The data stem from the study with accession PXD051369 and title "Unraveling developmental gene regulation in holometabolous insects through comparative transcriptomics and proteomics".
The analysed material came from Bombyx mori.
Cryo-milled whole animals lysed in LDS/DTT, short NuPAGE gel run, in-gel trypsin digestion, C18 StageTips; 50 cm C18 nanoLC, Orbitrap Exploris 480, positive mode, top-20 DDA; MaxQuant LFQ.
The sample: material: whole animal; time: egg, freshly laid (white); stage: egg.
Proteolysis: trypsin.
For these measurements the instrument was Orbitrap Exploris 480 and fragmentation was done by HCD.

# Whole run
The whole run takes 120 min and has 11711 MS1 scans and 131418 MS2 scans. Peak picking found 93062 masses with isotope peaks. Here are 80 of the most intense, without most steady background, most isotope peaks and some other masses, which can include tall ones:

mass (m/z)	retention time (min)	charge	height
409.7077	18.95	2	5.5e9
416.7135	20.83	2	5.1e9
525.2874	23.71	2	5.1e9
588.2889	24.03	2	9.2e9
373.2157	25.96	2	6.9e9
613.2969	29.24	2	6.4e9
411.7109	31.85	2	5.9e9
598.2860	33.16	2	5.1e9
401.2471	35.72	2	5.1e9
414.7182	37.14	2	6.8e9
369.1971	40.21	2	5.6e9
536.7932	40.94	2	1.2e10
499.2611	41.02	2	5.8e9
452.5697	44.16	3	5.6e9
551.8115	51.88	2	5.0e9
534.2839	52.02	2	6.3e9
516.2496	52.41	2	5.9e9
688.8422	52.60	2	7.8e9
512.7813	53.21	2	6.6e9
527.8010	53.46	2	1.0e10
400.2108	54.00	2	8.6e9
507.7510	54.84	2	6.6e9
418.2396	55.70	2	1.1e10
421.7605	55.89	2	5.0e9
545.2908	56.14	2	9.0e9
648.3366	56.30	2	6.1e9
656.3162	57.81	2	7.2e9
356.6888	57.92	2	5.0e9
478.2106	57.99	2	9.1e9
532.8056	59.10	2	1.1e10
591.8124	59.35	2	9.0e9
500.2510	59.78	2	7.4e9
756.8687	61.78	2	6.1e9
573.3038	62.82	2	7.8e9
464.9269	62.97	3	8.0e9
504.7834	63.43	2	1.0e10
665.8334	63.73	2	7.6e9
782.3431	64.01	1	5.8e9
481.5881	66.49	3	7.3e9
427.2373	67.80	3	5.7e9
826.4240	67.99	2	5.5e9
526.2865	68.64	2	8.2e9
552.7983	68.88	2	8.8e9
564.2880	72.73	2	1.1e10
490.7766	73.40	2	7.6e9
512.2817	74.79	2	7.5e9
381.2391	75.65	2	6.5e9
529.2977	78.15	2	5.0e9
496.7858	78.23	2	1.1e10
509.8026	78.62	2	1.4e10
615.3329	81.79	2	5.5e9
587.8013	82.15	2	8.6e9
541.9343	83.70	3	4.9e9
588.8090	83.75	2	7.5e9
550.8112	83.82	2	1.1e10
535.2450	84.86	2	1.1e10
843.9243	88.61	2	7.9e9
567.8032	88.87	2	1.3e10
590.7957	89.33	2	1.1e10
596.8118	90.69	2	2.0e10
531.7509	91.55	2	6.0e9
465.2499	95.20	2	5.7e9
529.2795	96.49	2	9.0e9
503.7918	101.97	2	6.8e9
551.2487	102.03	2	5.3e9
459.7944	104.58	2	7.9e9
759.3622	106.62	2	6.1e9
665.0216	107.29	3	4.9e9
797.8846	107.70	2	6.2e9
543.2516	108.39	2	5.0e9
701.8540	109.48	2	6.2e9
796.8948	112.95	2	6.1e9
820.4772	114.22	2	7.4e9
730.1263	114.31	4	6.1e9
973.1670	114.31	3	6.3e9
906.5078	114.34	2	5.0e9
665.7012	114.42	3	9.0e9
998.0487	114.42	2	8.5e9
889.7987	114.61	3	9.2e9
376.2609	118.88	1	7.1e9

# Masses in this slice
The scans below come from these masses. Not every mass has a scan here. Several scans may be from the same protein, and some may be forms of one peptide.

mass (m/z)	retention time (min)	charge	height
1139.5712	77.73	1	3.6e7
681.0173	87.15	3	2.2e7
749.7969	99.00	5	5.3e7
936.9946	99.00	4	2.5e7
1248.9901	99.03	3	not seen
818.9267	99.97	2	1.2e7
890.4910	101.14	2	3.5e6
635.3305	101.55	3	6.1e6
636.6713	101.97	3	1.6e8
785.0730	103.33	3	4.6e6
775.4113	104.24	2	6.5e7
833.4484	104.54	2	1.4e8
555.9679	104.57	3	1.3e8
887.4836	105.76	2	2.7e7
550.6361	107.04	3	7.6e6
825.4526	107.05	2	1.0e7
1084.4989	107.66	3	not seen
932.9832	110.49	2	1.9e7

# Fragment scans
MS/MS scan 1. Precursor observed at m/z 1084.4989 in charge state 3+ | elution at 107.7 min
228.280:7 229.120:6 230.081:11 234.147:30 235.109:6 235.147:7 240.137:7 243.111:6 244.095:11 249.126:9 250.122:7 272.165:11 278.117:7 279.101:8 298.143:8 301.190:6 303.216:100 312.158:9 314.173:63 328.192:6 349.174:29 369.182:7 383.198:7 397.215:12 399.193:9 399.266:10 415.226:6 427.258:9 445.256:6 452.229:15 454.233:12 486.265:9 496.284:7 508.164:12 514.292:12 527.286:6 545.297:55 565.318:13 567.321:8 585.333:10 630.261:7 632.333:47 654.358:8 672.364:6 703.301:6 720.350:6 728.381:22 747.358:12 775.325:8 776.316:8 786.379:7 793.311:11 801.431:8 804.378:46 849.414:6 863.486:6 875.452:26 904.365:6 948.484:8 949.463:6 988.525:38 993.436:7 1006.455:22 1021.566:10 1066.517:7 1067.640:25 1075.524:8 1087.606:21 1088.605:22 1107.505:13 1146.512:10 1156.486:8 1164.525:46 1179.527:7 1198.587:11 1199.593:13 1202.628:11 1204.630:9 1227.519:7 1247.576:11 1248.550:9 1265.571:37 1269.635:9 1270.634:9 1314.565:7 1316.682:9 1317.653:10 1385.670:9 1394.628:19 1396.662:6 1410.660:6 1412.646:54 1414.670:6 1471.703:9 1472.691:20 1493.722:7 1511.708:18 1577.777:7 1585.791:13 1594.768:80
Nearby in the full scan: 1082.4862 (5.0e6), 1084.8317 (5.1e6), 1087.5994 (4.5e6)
Peak assignments: 234.147 = y2 +SK; 349.174 = y3 +D; 545.297 = y5 +PV; 632.333 = y6 +S; 747.358 = y7 +D; 804.378 = y8 +G; 1006.455 = y9 +W(ox); 1107.505 = y10 +T; 1164.525 = y11 +G; 1265.571 = y12 +T; 1412.646 = y13 +F; 1511.708 = y14 +V; 314.173 = b3 +VVD; 427.258 = b4 +L; 514.292 = b5 +S; 585.333 = b6 +A; 672.364 = b7 +S; 948.484 = b9 +FE; 527.286 = y5-H2O; 1146.512 = y11-H2O; 1247.576 = y12-H2O; 1248.550 = y12-NH3; 1394.628 = y13-H2O; 496.284 = b5-H2O; 567.321 = b6-H2O; 654.358 = b7-H2O; 399.266 = a4; 272.165 = int. LSA; 312.158 = int. PVD; 328.192 = int. VDL; 399.193 = int. DSPV
Candidate peptides:
#1 VVDLSASFEGSQDQNYVFTGTW(ox)GDSPVDSK, probability 0.90
From: a variant or close relative of Vitellogenin (VG, Q27309)

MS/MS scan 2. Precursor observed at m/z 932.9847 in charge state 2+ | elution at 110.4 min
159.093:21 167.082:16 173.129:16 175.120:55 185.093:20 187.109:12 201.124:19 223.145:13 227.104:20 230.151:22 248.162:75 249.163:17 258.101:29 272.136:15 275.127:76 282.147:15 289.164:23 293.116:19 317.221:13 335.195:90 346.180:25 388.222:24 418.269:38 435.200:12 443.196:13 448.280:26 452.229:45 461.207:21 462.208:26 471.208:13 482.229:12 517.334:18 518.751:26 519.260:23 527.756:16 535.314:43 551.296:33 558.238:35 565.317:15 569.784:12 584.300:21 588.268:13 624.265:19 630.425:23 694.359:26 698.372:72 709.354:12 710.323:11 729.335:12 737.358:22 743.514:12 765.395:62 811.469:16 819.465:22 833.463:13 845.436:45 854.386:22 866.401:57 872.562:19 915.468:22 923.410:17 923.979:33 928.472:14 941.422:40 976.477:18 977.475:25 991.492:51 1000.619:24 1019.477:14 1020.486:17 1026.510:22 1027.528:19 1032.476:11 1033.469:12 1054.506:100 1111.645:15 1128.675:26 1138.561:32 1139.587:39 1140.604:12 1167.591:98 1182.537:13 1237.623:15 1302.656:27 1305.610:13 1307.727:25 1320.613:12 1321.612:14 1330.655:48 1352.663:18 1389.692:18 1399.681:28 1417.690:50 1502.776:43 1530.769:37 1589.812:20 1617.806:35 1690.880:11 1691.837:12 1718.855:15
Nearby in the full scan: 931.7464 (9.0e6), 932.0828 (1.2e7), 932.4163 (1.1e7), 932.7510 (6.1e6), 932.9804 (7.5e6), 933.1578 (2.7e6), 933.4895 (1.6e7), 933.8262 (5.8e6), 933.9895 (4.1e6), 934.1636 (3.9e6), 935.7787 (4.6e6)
Peak assignments: -
Candidate peptides: none found

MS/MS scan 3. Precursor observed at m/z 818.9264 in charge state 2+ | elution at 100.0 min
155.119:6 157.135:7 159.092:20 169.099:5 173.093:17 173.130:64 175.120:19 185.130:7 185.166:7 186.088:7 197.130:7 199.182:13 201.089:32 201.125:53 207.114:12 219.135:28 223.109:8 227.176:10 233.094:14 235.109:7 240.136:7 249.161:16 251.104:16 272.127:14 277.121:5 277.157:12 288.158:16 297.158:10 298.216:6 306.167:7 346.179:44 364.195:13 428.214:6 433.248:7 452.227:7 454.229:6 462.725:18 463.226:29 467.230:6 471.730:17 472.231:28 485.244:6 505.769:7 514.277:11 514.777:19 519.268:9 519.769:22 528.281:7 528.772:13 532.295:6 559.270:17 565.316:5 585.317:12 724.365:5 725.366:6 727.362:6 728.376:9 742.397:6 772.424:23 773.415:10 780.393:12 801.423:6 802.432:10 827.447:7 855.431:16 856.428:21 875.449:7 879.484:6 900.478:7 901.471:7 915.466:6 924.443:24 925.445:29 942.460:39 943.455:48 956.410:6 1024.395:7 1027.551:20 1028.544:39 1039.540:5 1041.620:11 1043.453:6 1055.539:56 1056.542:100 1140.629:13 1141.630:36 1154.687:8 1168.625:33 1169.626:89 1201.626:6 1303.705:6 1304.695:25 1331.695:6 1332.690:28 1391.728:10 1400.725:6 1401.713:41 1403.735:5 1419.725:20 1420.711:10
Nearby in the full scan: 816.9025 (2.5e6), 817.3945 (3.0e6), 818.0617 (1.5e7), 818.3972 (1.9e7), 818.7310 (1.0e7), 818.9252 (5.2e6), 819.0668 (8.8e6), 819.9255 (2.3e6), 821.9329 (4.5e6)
Peak assignments: 219.135 = y2 +LS; 306.167 = y3 +S; 201.089 = b2 +AE; 272.127 = b3 +A; 559.270 = b5 +MR; 727.362 = b7 +PA; 855.431 = b8 +Q; 428.214 = b8^2; 942.460 = b9 +S; 471.730 = b9^2; 1055.539 = b10 +I; 528.281 = b10^2; 1168.625 = b11 +L; 1331.695 = b12 +Y; 201.125 = y2-H2O; 288.158 = y3-H2O; 1419.725 = y13-NH3; 924.443 = b9-H2O; 462.725 = b9-H2O^2; 519.268 = b10-H2O^2; 1400.725 = b13-H2O; 1401.713 = b13-NH3; 173.093 = a2; 1027.551 = a10; 1140.629 = a11; 297.158 = int. PAQ
Candidate peptides:
#1 AEAMRPAQSILYSLS, probability 0.99
From: a variant or close relative of Vitellogenin (VG, Q27309)

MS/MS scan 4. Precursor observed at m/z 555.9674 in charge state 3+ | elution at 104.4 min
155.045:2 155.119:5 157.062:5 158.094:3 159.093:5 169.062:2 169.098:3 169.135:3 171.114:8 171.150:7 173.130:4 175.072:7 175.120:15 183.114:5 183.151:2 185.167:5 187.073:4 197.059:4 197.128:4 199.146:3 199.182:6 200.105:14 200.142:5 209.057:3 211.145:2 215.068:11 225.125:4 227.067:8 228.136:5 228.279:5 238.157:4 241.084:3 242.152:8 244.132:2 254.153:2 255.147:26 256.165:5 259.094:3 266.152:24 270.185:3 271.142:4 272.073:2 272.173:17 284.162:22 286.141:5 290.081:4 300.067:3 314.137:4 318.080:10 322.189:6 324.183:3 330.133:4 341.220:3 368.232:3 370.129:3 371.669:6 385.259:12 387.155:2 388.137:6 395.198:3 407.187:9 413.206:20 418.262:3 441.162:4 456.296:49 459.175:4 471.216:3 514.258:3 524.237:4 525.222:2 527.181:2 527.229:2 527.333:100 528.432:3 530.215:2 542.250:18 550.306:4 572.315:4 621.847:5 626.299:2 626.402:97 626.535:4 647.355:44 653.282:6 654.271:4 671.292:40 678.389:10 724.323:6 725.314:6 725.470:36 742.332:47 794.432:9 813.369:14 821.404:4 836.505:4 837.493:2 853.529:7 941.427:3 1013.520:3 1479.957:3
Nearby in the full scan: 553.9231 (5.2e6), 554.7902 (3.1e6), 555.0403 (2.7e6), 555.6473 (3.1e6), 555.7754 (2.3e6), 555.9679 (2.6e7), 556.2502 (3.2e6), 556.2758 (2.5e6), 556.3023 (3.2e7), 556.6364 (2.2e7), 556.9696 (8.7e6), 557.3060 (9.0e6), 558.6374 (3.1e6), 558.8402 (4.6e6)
Peak assignments: 175.120 = y1 +R; 272.173 = y2 +P; 385.259 = y3 +L; 456.296 = y4 +A; 527.333 = y5 +A; 626.402 = y6 +V; 725.470 = y7 +V; 853.529 = y8 +Q; 284.162 = b2 +(ac)-IQ; 413.206 = b3 +E; 542.250 = b4 +E; 671.292 = b5 +E; 742.332 = b6 +A; 813.369 = b7 +A; 941.427 = b8 +Q; 158.094 = y1-NH3; 255.147 = y2-NH3; 368.232 = y3-NH3; 836.505 = y8-NH3; 266.152 = b2-H2O; 395.198 = b3-H2O; 524.237 = b4-H2O; 525.222 = b4-NH3; 653.282 = b5-H2O; 654.271 = b5-NH3; 724.323 = b6-H2O; 256.165 = a2; 171.114 = int. VA; 171.150 = int. VV-CO; 183.151 = int. LP-CO; 199.146 = int. VV; 200.105 = int. AQ; 200.142 = int. QV-CO; 211.145 = int. LP; 228.136 = int. QV; 241.084 = int. EE-H2O; 242.152 = int. VAA; 259.094 = int. EE; 270.185 = int. VVA; 271.142 = int. AAQ; 330.133 = int. EEA; 341.220 = int. VVAA; 370.129 = int. EEE-H2O; 387.155 = int. QEE; 388.137 = int. EEE; 459.175 = int. EEEA
Candidate peptides:
#1 (ac)-IQEEEAAQVVAALPR, probability 0.85
From: a variant or close relative of Vitellogenin (VG, Q27309)

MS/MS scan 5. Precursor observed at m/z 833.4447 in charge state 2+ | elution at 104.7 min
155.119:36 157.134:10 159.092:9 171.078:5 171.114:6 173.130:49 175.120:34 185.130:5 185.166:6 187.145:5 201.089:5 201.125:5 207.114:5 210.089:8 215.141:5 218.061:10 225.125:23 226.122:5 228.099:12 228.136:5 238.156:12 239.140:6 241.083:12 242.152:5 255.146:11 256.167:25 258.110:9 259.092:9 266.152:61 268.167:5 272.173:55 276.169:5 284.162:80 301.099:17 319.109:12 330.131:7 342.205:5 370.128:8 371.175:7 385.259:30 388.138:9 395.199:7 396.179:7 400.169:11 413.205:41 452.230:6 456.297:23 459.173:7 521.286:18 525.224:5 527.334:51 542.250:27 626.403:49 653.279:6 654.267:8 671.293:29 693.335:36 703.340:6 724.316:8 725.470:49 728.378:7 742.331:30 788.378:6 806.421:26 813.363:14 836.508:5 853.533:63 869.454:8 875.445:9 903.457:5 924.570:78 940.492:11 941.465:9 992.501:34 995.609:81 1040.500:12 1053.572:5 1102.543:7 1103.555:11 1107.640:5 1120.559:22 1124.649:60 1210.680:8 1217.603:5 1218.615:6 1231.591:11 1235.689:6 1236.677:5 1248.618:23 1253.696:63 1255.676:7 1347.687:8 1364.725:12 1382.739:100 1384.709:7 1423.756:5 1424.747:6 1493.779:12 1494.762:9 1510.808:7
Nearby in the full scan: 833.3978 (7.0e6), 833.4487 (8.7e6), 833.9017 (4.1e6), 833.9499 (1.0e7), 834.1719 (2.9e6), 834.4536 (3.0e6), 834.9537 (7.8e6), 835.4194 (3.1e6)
Same neutral mass as scan 4, at another charge and at about the same time. The peaks in common include scan 4's y1, y2, y3, y4, y5, y6, y7 and y8.
Peak assignments: 175.120 = y1 +R; 272.173 = y2 +P; 385.259 = y3 +L; 456.297 = y4 +A; 527.334 = y5 +A; 626.403 = y6 +V; 725.470 = y7 +V; 853.533 = y8 +Q; 924.570 = y9 +A; 995.609 = y10 +A; 1124.649 = y11 +E; 1253.696 = y12 +E; 1382.739 = y13 +E; 1510.808 = y14 +Q; 284.162 = b2 +(ac)-IQ; 413.205 = b3 +E; 542.250 = b4 +E; 671.293 = b5 +E; 742.331 = b6 +A; 813.363 = b7 +A; 1040.500 = b9 +QV; 255.146 = y2-NH3; 836.508 = y8-NH3; 1235.689 = y12-H2O; 1236.677 = y12-NH3; 1364.725 = y13-H2O; 1493.779 = y14-NH3; 266.152 = b2-H2O; 395.199 = b3-H2O; 396.179 = b3-NH3; 525.224 = b4-NH3; 653.279 = b5-H2O; 654.267 = b5-NH3; 724.316 = b6-H2O; 256.167 = a2; 157.134 = int. AL-CO; 171.114 = int. VA; 185.130 = int. AL; 201.089 = int. EA; 228.136 = int. QV; 242.152 = int. VAA; 258.110 = int. QE; 330.131 = int. EEA; 370.128 = int. EEE-H2O; 388.138 = int. EEE; 459.173 = int. EEEA
Candidate peptides:
#1 (ac)-IQEEEAAQVVAALPR, probability 0.60
From: a variant or close relative of Vitellogenin (VG, Q27309), if the peptide is right

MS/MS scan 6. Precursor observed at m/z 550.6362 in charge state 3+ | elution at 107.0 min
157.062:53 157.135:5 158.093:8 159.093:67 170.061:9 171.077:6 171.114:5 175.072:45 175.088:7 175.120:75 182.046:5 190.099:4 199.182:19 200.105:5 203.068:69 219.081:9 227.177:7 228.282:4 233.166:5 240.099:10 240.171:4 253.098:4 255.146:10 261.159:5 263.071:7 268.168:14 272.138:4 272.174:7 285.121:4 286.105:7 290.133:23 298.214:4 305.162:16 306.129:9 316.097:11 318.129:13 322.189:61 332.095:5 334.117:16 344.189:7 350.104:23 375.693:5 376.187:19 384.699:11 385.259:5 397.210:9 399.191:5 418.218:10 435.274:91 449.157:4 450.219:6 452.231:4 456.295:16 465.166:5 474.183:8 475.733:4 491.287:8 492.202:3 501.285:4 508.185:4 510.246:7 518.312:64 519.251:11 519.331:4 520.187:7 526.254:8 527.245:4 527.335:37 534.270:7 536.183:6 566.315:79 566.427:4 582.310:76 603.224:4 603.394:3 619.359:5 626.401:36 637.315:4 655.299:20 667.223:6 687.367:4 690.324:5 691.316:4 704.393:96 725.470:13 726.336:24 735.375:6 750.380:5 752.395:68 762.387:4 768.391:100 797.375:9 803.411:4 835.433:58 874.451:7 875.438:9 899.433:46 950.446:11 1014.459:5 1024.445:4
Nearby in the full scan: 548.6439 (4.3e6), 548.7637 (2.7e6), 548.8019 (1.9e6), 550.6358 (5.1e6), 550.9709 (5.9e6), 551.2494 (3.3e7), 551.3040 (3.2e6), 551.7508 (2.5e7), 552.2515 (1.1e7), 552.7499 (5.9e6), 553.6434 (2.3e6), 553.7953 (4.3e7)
Against scan 4, the neutral mass is about 15.99 Da lighter. Recurring here: that scan's y1, y2, y3, y4, y5, y6 and y7. Shifted by that mass: scan 4's b2 to 268.168, b3 to 397.210, b4 to 526.254, b5 to 655.299, b6 to 726.336.
Peak assignments: 175.120 = y1 +R; 272.174 = y2 +P; 385.259 = y3 +L; 456.295 = y4 +A; 527.335 = y5 +A; 626.401 = y6 +V; 725.470 = y7 +V; 268.168 = b2 +(+26)-IQ; 397.210 = b3 +E; 526.254 = b4 +E; 655.299 = b5 +E; 726.336 = b6 +A; 797.375 = b7 +A; 158.093 = y1-NH3; 255.146 = y2-NH3; 240.171 = a2
Candidate peptides:
#1 (+26)-IQEEEAAQVVAALPR, probability 0.90
From: a variant or close relative of Vitellogenin (VG, Q27309)

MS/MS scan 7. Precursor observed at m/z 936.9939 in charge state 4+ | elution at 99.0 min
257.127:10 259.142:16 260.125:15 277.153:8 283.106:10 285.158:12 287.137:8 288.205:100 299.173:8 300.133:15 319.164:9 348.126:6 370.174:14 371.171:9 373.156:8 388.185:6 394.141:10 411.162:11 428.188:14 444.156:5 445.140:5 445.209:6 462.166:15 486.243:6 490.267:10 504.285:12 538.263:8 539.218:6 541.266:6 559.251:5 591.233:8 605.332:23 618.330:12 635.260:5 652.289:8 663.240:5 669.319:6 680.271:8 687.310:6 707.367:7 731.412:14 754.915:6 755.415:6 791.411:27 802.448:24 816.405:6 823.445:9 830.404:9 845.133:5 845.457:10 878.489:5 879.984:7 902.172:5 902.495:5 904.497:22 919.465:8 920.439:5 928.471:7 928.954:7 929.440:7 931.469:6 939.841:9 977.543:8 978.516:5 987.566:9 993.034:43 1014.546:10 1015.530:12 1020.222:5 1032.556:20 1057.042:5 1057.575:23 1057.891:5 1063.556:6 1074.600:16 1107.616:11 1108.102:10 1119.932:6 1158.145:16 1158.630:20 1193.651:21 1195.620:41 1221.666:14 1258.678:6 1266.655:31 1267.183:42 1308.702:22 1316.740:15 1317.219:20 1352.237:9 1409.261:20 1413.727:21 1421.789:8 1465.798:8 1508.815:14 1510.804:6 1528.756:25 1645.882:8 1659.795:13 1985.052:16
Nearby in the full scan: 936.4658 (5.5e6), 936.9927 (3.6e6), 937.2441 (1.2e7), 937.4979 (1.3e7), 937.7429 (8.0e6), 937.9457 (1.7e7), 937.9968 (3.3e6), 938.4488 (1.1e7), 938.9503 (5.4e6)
Peak assignments: 288.205 = y2 +LR; 490.267 = y4 +SD; 618.330 = y5 +Q; 731.412 = y6 +L; 802.448 = y7 +A; 987.566 = y8 +K(cam); 1074.600 = y9 +S; 1221.666 = y10 +F; 1308.702 = y11 +S; 1421.789 = y12 +L; 1508.815 = y13 +S; 754.915 = y13^2; 1645.882 = y14 +H; 823.445 = y14^2; 879.984 = y15^2 +I; 1985.052 = y17 +PE; 993.034 = y17^2; 1107.616 = y19^2 +TK; 1193.651 = y21^2 +AT; 1267.183 = y22^2 +F; 845.133 = y22^3; 1352.237 = y24^2 +AV; 1409.261 = y25^2 +N; 939.841 = y25^3; 1465.798 = y26^2 +I; 977.543 = y26^3; 1020.222 = y27^3 +Q; 1119.932 = y30^3 +GNQ; 260.125 = b3 +SAT; 388.185 = b4 +Q; 445.209 = b5 +G; 559.251 = b6 +N; 687.310 = b7 +Q; 1057.575 = y9-NH3; 1258.678 = y22-NH3^2; 370.174 = b4-H2O; 257.127 = int. QQ; 285.158 = int. NAV; 287.137 = int. TQG; 299.173 = int. INA; 300.133 = int. QGN; 371.171 = int. NQQ; 755.415 = y13^2 13C
Candidate peptides:
#1 SATQGNQQINAVFATTKPEIHSLSFSK(cam)ALQSDLR, probability 0.90
From: a variant or close relative of Vitellogenin (VG, Q27309)

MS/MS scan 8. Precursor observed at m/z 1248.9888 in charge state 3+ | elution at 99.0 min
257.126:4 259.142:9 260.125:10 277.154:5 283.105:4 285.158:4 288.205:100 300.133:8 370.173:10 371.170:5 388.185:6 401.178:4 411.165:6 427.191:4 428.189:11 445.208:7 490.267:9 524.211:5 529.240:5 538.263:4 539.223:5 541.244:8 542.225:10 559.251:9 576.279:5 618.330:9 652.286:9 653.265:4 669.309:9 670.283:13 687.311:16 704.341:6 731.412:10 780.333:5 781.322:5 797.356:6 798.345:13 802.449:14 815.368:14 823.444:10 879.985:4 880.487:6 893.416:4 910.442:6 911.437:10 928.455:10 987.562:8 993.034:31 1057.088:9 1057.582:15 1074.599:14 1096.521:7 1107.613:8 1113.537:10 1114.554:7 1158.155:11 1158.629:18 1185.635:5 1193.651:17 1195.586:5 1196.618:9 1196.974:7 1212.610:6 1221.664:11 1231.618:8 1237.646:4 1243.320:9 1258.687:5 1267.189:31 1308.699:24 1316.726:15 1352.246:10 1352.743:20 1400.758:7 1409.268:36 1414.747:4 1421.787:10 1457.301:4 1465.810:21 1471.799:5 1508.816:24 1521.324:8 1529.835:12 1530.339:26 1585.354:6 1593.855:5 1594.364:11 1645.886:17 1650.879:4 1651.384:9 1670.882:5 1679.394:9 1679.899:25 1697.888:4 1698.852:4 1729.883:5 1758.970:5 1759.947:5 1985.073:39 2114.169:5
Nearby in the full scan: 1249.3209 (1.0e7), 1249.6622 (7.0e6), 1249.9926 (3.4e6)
Same neutral mass as scan 7, in a different charge state and at about the same time. Recurring here: that scan's y17, y17^2, y19^2, y21^2, y22^2, y24^2, y25^2 and y26^2.
Peak assignments: 288.205 = y2 +LR; 490.267 = y4 +SD; 618.330 = y5 +Q; 731.412 = y6 +L; 802.449 = y7 +A; 987.562 = y8 +K(cam); 1074.599 = y9 +S; 1221.664 = y10 +F; 1308.699 = y11 +S; 1421.787 = y12 +L; 1508.816 = y13 +S; 1645.886 = y14 +H; 823.444 = y14^2; 1758.970 = y15 +I; 879.985 = y15^2; 1985.073 = y17 +PE; 993.034 = y17^2; 1057.088 = y18^2 +K; 1107.613 = y19^2 +T; 1193.651 = y21^2 +AT; 1267.189 = y22^2 +F; 1316.726 = y23^2 +V; 1352.246 = y24^2 +A; 1409.268 = y25^2 +N; 1465.810 = y26^2 +I; 1529.835 = y27^2 +Q; 1593.855 = y28^2 +Q; 1650.879 = y29^2 +N; 1679.394 = y30^2 +G; 260.125 = b3 +SAT; 388.185 = b4 +Q; 445.208 = b5 +G; 559.251 = b6 +N; 687.311 = b7 +Q; 815.368 = b8 +Q; 928.455 = b9 +I; 1113.537 = b11 +NA; 1212.610 = b12 +V; 1057.582 = y9-NH3; 1258.687 = y22-NH3^2; 1400.758 = y25-NH3^2; 1457.301 = y26-NH3^2; 1521.324 = y27-NH3^2; 1585.354 = y28-NH3^2; 1670.882 = y30-NH3^2; 370.173 = b4-H2O; 427.191 = b5-H2O; 428.189 = b5-NH3; 541.244 = b6-H2O; 542.225 = b6-NH3; 669.309 = b7-H2O; 670.283 = b7-NH3; 797.356 = b8-H2O; 798.345 = b8-NH3; 910.442 = b9-H2O; 911.437 = b9-NH3; 1096.521 = b11-NH3; 1195.586 = b12-NH3; 1243.320 = precursor-NH3^3; 257.126 = int. QQ; 285.158 = int. NAV; 300.133 = int. QGN; 371.170 = int. NQQ; 880.487 = y15^2 13C; 1352.743 = y24^2 13C; 1530.339 = y27^2 13C; 1594.364 = y28^2 13C; 1651.384 = y29^2 13C; 1679.899 = y30^2 13C
Candidate peptides:
#1 SATQGNQQINAVFATTKPEIHSLSFSK(cam)ALQSDLR, probability 0.90
From: a variant or close relative of Vitellogenin (VG, Q27309)

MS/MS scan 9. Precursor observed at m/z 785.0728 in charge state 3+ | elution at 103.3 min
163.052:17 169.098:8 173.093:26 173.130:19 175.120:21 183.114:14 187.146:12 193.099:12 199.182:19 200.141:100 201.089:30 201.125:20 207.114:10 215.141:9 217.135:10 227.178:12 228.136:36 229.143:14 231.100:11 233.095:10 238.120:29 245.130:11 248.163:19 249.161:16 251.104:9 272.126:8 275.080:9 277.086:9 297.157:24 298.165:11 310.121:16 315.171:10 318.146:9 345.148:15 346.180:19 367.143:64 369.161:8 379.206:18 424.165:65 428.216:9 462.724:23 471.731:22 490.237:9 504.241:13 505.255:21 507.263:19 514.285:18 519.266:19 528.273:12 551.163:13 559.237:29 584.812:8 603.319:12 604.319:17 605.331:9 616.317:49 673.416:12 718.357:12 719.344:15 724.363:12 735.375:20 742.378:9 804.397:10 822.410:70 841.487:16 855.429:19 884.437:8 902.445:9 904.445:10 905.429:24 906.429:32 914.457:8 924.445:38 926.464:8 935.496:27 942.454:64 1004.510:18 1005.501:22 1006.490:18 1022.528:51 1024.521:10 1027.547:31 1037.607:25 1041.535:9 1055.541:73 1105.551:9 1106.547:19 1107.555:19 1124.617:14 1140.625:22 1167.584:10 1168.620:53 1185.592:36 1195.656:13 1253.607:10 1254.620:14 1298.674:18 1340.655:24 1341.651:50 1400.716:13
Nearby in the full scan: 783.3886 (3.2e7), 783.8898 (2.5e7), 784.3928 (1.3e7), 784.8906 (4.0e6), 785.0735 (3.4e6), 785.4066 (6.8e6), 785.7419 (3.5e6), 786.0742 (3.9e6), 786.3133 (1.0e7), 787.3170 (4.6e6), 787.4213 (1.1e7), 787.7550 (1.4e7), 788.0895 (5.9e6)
Peak assignments: 248.163 = y2 +TK; 735.375 = y6; 822.410 = y7 +S; 935.496 = y8 +L; 1022.528 = y9 +S; 1185.592 = y10 +Y; 1298.674 = y11 +L; 201.089 = b2 +AE; 272.126 = b3 +A; 855.429 = b8; 428.216 = b8^2; 942.454 = b9 +S; 471.731 = b9^2; 1055.541 = b10 +I; 528.273 = b10^2; 1168.620 = b11 +L; 584.812 = b11^2; 616.317 = y5-H2O; 718.357 = y6-NH3; 804.397 = y7-H2O; 1004.510 = y9-H2O; 1005.501 = y9-NH3; 1167.584 = y10-H2O; 924.445 = b9-H2O; 462.724 = b9-H2O^2; 519.266 = b10-H2O^2; 1400.716 = b13-H2O; 173.093 = a2; 914.457 = a9; 1027.547 = a10; 1140.625 = a11; 297.157 = int. PAQ
Candidate peptides:
#1 AEAMRPAQSILYSLSTKQ(-nh3)M(ox)TK, probability 0.45
From: a variant or close relative of Vitellogenin (VG, Q27309), if the peptide is right

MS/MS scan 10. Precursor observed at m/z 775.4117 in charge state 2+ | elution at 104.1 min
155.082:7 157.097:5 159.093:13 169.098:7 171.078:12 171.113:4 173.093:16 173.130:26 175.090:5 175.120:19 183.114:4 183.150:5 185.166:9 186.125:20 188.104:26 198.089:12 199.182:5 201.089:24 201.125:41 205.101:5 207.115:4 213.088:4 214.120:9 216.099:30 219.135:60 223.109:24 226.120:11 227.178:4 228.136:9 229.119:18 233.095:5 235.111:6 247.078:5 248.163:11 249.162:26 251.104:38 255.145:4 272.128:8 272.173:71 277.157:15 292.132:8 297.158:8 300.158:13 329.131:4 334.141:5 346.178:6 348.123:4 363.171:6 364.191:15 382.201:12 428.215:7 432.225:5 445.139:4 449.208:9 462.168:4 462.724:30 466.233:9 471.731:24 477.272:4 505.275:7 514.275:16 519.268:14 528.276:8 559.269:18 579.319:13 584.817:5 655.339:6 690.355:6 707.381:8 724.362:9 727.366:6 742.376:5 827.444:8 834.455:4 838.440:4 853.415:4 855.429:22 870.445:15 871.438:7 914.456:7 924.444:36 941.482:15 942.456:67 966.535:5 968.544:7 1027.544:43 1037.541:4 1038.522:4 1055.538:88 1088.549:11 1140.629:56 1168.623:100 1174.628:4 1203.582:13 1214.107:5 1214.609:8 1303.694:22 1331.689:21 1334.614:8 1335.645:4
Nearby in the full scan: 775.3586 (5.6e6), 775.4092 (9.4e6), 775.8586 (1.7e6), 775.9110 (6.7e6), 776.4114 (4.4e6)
Against scan 3, the neutral mass is about 87.03 Da lighter. The peaks in common include scan 3's b8, b8^2, b9, b9^2, b10, b10^2, b11 and b12. Shifted by that mass: scan 3's y3 to 219.135 (y2 here).
Peak assignments: 219.135 = y2 +SL; 382.201 = y3 +Y; 201.089 = b2 +AE; 272.128 = b3 +A; 559.269 = b5 +MR; 727.366 = b7 +PA; 855.429 = b8 +Q; 428.215 = b8^2; 942.456 = b9 +S; 471.731 = b9^2; 1055.538 = b10 +I; 528.276 = b10^2; 1168.623 = b11 +L; 584.817 = b11^2; 1331.689 = b12 +Y; 201.125 = y2-H2O; 364.191 = y3-H2O; 477.272 = y4-H2O; 924.444 = b9-H2O; 462.724 = b9-H2O^2; 1037.541 = b10-H2O; 1038.522 = b10-NH3; 519.268 = b10-H2O^2; 173.093 = a2; 914.456 = a9; 1027.544 = a10; 1140.629 = a11; 1303.694 = a12; 169.098 = int. PA; 188.104 = int. QS-CO; 198.089 = int. QS-H2O; 199.182 = int. IL-CO; 216.099 = int. QS; 223.109 = int. YS-CO; 227.178 = int. IL; 233.095 = int. YS-H2O; 249.162 = int. LY-CO; 251.104 = int. YS; 277.157 = int. LY; 297.158 = int. PAQ
Candidate peptides:
#1 AEAMRPAQSILYSL, probability 0.99
From: a variant or close relative of Vitellogenin (VG, Q27309)

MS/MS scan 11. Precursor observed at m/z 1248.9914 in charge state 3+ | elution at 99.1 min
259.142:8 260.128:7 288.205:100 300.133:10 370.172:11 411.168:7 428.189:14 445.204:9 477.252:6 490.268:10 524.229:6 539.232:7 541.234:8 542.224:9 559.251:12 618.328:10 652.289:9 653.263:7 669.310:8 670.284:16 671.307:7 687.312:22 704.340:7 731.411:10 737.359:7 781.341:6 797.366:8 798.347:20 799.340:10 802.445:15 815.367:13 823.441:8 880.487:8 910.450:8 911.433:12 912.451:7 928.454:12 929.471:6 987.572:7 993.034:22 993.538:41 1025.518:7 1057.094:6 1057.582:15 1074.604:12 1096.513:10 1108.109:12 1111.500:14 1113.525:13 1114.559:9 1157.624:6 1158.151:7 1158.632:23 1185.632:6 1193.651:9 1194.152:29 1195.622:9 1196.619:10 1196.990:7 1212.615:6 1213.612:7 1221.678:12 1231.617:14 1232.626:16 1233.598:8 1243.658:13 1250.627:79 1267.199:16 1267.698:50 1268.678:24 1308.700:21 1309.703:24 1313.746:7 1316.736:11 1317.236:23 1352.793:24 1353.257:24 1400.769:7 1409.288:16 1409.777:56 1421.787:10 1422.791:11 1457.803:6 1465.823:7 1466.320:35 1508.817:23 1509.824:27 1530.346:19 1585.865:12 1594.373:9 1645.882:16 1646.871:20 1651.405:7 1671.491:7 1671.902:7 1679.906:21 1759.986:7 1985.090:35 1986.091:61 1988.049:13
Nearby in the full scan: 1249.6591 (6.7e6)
The same neutral mass as scan 7, in a different charge state and at about the same time. The peaks in common include that scan's y14, y14^2, y17, y17^2, y21^2, y22^2, y25^2 and y26^2.
Peak assignments: 288.205 = y2 +LR; 490.268 = y4 +SD; 618.328 = y5 +Q; 731.411 = y6 +L; 802.445 = y7 +A; 987.572 = y8 +K(cam); 1074.604 = y9 +S; 1221.678 = y10 +F; 1308.700 = y11 +S; 1421.787 = y12 +L; 1508.817 = y13 +S; 1645.882 = y14 +H; 823.441 = y14^2; 1985.090 = y17 +PEI; 993.034 = y17^2; 1057.094 = y18^2 +K; 1158.151 = y20^2 +TT; 1193.651 = y21^2 +A; 1267.199 = y22^2 +F; 1316.736 = y23^2 +V; 1409.288 = y25^2 +NA; 1465.823 = y26^2 +I; 260.128 = b3 +SAT; 445.204 = b5 +QG; 559.251 = b6 +N; 687.312 = b7 +Q; 815.367 = b8 +Q; 928.454 = b9 +I; 1113.525 = b11 +NA; 1212.615 = b12 +V; 929.471 = b18^2; 1671.902 = b31^2; 1057.582 = y9-NH3; 1400.769 = y25-NH3^2; 370.172 = b4-H2O; 428.189 = b5-NH3; 541.234 = b6-H2O; 542.224 = b6-NH3; 669.310 = b7-H2O; 670.284 = b7-NH3; 797.366 = b8-H2O; 798.347 = b8-NH3; 910.450 = b9-H2O; 911.433 = b9-NH3; 1096.513 = b11-NH3; 300.133 = int. QGN; 477.252 = int. PEIH; 993.538 = y17^2 13C; 1213.612 = b12 13C; 1309.703 = y11 13C; 1317.236 = y23^2 13C; 1422.791 = y12 13C; 1509.824 = y13 13C; 1646.871 = y14 13C; 1986.091 = y17 13C
Candidate peptides:
#1 SATQGNQQINAVFATTKPEIHSLSFSK(cam)ALQSDLR, probability 0.90
From: a variant or close relative of Vitellogenin (VG, Q27309)

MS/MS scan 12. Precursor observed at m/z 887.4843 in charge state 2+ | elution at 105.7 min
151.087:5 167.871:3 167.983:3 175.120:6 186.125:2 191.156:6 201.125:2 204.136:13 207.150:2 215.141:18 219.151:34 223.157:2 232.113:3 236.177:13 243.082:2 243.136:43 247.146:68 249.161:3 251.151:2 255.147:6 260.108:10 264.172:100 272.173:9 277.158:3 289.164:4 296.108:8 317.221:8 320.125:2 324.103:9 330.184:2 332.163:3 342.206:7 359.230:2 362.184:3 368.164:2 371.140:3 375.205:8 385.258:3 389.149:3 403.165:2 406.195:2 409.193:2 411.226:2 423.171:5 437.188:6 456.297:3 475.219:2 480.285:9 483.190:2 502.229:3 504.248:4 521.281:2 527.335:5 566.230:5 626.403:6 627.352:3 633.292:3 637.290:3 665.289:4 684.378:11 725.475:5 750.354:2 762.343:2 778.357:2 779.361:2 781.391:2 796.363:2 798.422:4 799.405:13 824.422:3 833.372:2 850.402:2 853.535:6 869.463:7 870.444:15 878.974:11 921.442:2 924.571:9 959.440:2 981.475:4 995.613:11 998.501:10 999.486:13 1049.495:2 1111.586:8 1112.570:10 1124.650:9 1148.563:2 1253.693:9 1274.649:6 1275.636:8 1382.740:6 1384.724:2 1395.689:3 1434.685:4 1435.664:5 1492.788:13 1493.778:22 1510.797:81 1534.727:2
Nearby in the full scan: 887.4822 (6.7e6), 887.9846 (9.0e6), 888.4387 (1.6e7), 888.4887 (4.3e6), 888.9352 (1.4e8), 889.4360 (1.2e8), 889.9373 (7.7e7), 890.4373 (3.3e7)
Peak assignments: -
Candidate peptides: unknown

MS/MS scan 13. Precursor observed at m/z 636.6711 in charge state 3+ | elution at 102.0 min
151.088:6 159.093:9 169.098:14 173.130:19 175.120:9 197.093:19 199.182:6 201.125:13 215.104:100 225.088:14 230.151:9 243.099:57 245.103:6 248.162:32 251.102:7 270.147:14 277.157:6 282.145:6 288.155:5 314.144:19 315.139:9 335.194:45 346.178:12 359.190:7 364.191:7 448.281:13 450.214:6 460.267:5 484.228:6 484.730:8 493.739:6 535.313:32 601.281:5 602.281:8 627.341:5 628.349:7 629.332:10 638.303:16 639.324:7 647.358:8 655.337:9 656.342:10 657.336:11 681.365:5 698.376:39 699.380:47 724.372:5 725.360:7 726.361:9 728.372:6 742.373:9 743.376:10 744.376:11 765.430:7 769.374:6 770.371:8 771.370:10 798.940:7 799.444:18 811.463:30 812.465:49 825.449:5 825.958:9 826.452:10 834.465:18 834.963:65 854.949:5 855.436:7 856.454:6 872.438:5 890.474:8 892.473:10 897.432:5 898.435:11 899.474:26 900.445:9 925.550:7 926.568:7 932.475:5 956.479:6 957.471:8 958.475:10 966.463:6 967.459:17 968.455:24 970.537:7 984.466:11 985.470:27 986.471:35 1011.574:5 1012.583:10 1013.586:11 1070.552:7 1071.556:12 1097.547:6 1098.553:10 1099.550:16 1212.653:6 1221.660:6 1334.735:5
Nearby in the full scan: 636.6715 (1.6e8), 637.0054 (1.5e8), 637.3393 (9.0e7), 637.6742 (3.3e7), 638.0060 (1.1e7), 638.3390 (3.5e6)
Peak assignments: 248.162 = y2 +TK; 335.194 = y3 +S; 448.281 = y4 +L; 535.313 = y5 +S; 698.376 = y6 +Y; 811.463 = y7 +L; 1011.574 = y9 +SI; 243.099 = b2 +(ac)-AE; 601.281 = b5 +AMR; 769.374 = b7 +PA; 897.432 = b8 +Q; 984.466 = b9 +S; 1097.547 = b10 +I; 230.151 = y2-H2O; 225.088 = b2-H2O; 966.463 = b9-H2O; 484.228 = b9-NH3^2; 215.104 = a2; 270.147 = int. SLS-H2O; 288.155 = int. SLS; 346.178 = int. LYS-H2O; 359.190 = int. AMR; 364.191 = int. LYS
Candidate peptides:
#1 (ac)-AEAMRPAQSILYSLSTK, probability 0.80
From: a variant or close relative of Vitellogenin (VG, Q27309), if the peptide is right

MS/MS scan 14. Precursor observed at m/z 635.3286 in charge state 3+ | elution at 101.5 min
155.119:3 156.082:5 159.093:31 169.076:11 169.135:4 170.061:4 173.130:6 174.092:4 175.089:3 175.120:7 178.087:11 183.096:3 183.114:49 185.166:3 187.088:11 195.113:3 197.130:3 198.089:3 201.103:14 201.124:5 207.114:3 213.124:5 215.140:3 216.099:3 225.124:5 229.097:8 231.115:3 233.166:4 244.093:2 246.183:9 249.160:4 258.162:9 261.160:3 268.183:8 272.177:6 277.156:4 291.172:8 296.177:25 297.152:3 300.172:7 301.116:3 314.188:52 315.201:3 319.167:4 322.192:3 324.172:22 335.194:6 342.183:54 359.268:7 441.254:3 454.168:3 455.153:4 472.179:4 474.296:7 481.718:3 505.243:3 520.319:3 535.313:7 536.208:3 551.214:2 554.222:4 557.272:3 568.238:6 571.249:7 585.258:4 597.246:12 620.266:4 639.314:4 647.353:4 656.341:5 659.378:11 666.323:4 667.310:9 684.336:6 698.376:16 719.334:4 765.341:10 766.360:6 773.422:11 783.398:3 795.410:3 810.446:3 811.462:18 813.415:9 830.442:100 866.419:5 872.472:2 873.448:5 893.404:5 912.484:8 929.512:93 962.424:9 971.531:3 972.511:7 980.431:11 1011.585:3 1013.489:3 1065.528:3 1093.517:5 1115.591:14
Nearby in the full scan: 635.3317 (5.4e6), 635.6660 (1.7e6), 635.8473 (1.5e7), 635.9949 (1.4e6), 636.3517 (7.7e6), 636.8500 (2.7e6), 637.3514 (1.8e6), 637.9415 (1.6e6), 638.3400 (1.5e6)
Peak assignments: 335.194 = y3 +STK; 535.313 = y5 +SL; 698.376 = y6 +Y; 811.462 = y7 +L; 1011.585 = y9 +SI; 597.246 = b5; 765.341 = b7 +PA; 893.404 = b8 +Q; 980.431 = b9 +S; 1093.517 = b10 +I; 159.093 = y3-H2O^2; 962.424 = b9-H2O; 481.718 = b9-H2O^2; 1065.528 = a10
Candidate peptides:
#1 AEAM(ox)RPAQSILYSLSTK with a sodium ion in place of a proton (+21.982 Da) (unlocalised), probability 0.40
From: a variant or close relative of Vitellogenin (VG, Q27309), if the peptide is right

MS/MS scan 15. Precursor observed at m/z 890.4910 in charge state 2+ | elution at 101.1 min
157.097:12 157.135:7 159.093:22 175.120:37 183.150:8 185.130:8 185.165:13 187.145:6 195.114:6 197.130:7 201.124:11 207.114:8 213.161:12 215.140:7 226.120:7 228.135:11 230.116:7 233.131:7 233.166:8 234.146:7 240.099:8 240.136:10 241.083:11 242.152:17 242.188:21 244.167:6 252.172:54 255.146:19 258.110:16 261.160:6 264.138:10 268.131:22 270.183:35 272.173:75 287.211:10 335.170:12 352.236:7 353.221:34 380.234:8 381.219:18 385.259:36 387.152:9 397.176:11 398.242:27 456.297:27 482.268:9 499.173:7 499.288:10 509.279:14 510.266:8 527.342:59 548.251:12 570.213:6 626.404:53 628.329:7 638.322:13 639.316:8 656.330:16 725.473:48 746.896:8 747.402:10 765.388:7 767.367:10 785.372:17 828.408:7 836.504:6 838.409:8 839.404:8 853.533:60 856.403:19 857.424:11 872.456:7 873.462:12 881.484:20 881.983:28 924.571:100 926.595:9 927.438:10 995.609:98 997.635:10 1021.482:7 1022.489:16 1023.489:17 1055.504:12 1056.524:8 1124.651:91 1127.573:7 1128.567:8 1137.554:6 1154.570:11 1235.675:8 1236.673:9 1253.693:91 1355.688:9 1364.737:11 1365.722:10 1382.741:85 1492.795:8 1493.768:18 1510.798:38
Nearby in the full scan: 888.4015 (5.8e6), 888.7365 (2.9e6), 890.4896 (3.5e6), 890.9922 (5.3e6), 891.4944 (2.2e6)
Relative to scan 4, this peptide measures about 114.09 Da heavier. The peaks in common include that scan's y1, y2, y3, y4, y6, y7 and y8. Shifted by that mass: scan 4's b2 to 398.242 (b3 here), b4 to 656.330 (b5 here), b5 to 785.372 (b6 here), b8 to 1055.504 (b9 here).
Peak assignments: 175.120 = y1 +R; 272.173 = y2 +P; 385.259 = y3 +L; 456.297 = y4 +A; 626.404 = y6 +VA; 725.473 = y7 +V; 853.533 = y8 +Q; 924.571 = y9 +A; 995.609 = y10 +A; 1124.651 = y11 +E; 1253.693 = y12 +E; 1382.741 = y13 +E; 1510.798 = y14 +Q; 157.097 = b1 +(fo)-K; 270.183 = b2 +I; 398.242 = b3 +Q; 656.330 = b5 +EE; 785.372 = b6 +E; 1055.504 = b9 +AAQ; 1154.570 = b10 +V; 255.146 = y2-NH3; 836.504 = y8-NH3; 1235.675 = y12-H2O; 1236.673 = y12-NH3; 1364.737 = y13-H2O; 1365.722 = y13-NH3; 1492.795 = y14-H2O; 1493.768 = y14-NH3; 746.896 = y14-H2O^2; 252.172 = b2-H2O; 380.234 = b3-H2O; 381.219 = b3-NH3; 509.279 = b4-H2O; 638.322 = b5-H2O; 767.367 = b6-H2O; 838.409 = b7-H2O; 1137.554 = b10-NH3; 242.188 = a2; 881.484 = precursor-H2O^2; 881.983 = precursor-NH3^2; 157.135 = int. AL-CO; 185.130 = int. AL; 228.135 = int. QV; 230.116 = int. QE-CO; 240.099 = int. QE-H2O; 242.152 = int. IQ; 258.110 = int. QE; 353.221 = int. AALP; 387.152 = int. QEE; 747.402 = y14-H2O^2 13C
Candidate peptides:
#1 (fo)-KIQEEEAAQVVAALPR, probability 0.90
From: a variant or close relative of Vitellogenin (VG, Q27309)

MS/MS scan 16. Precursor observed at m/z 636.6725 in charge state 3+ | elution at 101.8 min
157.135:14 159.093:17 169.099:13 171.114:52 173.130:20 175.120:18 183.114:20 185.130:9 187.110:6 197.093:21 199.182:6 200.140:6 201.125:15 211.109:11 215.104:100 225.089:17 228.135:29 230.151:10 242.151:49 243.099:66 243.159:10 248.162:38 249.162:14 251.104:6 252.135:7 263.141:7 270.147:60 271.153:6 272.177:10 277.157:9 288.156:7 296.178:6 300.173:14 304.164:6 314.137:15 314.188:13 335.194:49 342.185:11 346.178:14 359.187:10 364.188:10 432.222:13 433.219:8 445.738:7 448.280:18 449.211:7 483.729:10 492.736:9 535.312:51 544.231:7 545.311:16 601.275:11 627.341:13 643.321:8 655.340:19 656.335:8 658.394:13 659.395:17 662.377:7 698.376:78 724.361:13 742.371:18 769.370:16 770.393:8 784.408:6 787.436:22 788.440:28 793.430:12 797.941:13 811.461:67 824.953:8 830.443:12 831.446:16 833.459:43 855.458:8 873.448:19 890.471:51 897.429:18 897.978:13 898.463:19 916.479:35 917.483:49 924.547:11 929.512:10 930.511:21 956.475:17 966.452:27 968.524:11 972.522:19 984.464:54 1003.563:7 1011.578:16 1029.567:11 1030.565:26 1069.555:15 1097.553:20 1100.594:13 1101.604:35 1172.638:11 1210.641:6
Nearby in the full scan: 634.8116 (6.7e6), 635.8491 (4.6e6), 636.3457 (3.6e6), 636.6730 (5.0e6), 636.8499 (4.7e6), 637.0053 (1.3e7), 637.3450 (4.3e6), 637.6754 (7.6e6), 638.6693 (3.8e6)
Peak assignments: 248.162 = y2 +TK; 335.194 = y3 +S; 448.280 = y4 +L; 535.312 = y5 +S; 698.376 = y6 +Y; 811.461 = y7 +L; 924.547 = y8 +I; 1011.578 = y9 +S; 797.941 = y14^2; 833.459 = y15^2 +A; 897.978 = y16^2 +E; 243.099 = b2 +(ac)-AE; 314.137 = b3 +A; 601.275 = b5 +MR; 769.370 = b7 +PA; 897.429 = b8 +Q; 984.464 = b9 +S; 492.736 = b9^2; 1097.553 = b10 +I; 1210.641 = b11 +L; 230.151 = y2-H2O; 824.953 = y15-NH3^2; 225.089 = b2-H2O; 966.452 = b9-H2O; 483.729 = b9-H2O^2; 215.104 = a2; 1069.555 = a10; 169.099 = int. PA; 173.130 = int. SI-CO; 183.114 = int. SI-H2O; 201.125 = int. SI; 249.162 = int. LY-CO; 251.104 = int. YS; 270.147 = int. SLS-H2O; 277.157 = int. LY; 288.156 = int. SLS; 346.178 = int. LYS-H2O; 359.187 = int. AMR; 364.188 = int. LYS
Candidate peptides:
#1 (ac)-AEAMRPAQSILYSLSTK, probability 0.75
From: a variant or close relative of Vitellogenin (VG, Q27309), if the peptide is right

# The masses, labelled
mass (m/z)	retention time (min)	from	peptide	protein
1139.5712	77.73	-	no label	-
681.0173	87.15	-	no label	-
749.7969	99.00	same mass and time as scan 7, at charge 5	SATQGNQQINAVFATTKPEIHSLSFSK(cam)ALQSDLR	a variant or close relative of VG
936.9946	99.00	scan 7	SATQGNQQINAVFATTKPEIHSLSFSK(cam)ALQSDLR	a variant or close relative of VG
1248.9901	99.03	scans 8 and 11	SATQGNQQINAVFATTKPEIHSLSFSK(cam)ALQSDLR	a variant or close relative of VG
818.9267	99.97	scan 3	AEAMRPAQSILYSLS	a variant or close relative of VG
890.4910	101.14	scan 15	(fo)-KIQEEEAAQVVAALPR	a variant or close relative of VG
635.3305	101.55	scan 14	AEAM(ox)RPAQSILYSLSTK and a sodium ion in place of a proton (+21.982 Da), position not fixed by the fragments (only a guess)	a variant or close relative of VG, if the peptide is right
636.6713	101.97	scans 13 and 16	(ac)-AEAMRPAQSILYSLSTK (uncertain)	a variant or close relative of VG, if the peptide is right
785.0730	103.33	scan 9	AEAMRPAQSILYSLSTKQ(-nh3)M(ox)TK (only a guess)	a variant or close relative of VG, if the peptide is right
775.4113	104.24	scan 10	AEAMRPAQSILYSL	a variant or close relative of VG
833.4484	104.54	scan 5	(ac)-IQEEEAAQVVAALPR (uncertain)	a variant or close relative of VG, if the peptide is right
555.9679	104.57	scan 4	(ac)-IQEEEAAQVVAALPR	a variant or close relative of VG
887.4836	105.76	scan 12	no label	-
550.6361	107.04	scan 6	(+26)-IQEEEAAQVVAALPR	a variant or close relative of VG
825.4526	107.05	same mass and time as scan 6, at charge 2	(+26)-IQEEEAAQVVAALPR	a variant or close relative of VG
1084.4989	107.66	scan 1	VVDLSASFEGSQDQNYVFTGTW(ox)GDSPVDSK	a variant or close relative of VG
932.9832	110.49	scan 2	no label	-

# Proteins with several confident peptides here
- Scans 1, 3, 4, 6, 7, 8, 10, 11 and 15: 6 peptides of Vitellogenin (VG, Q27309) or of its close relatives. Scans 5, 9, 13, 14 and 16 may belong here too.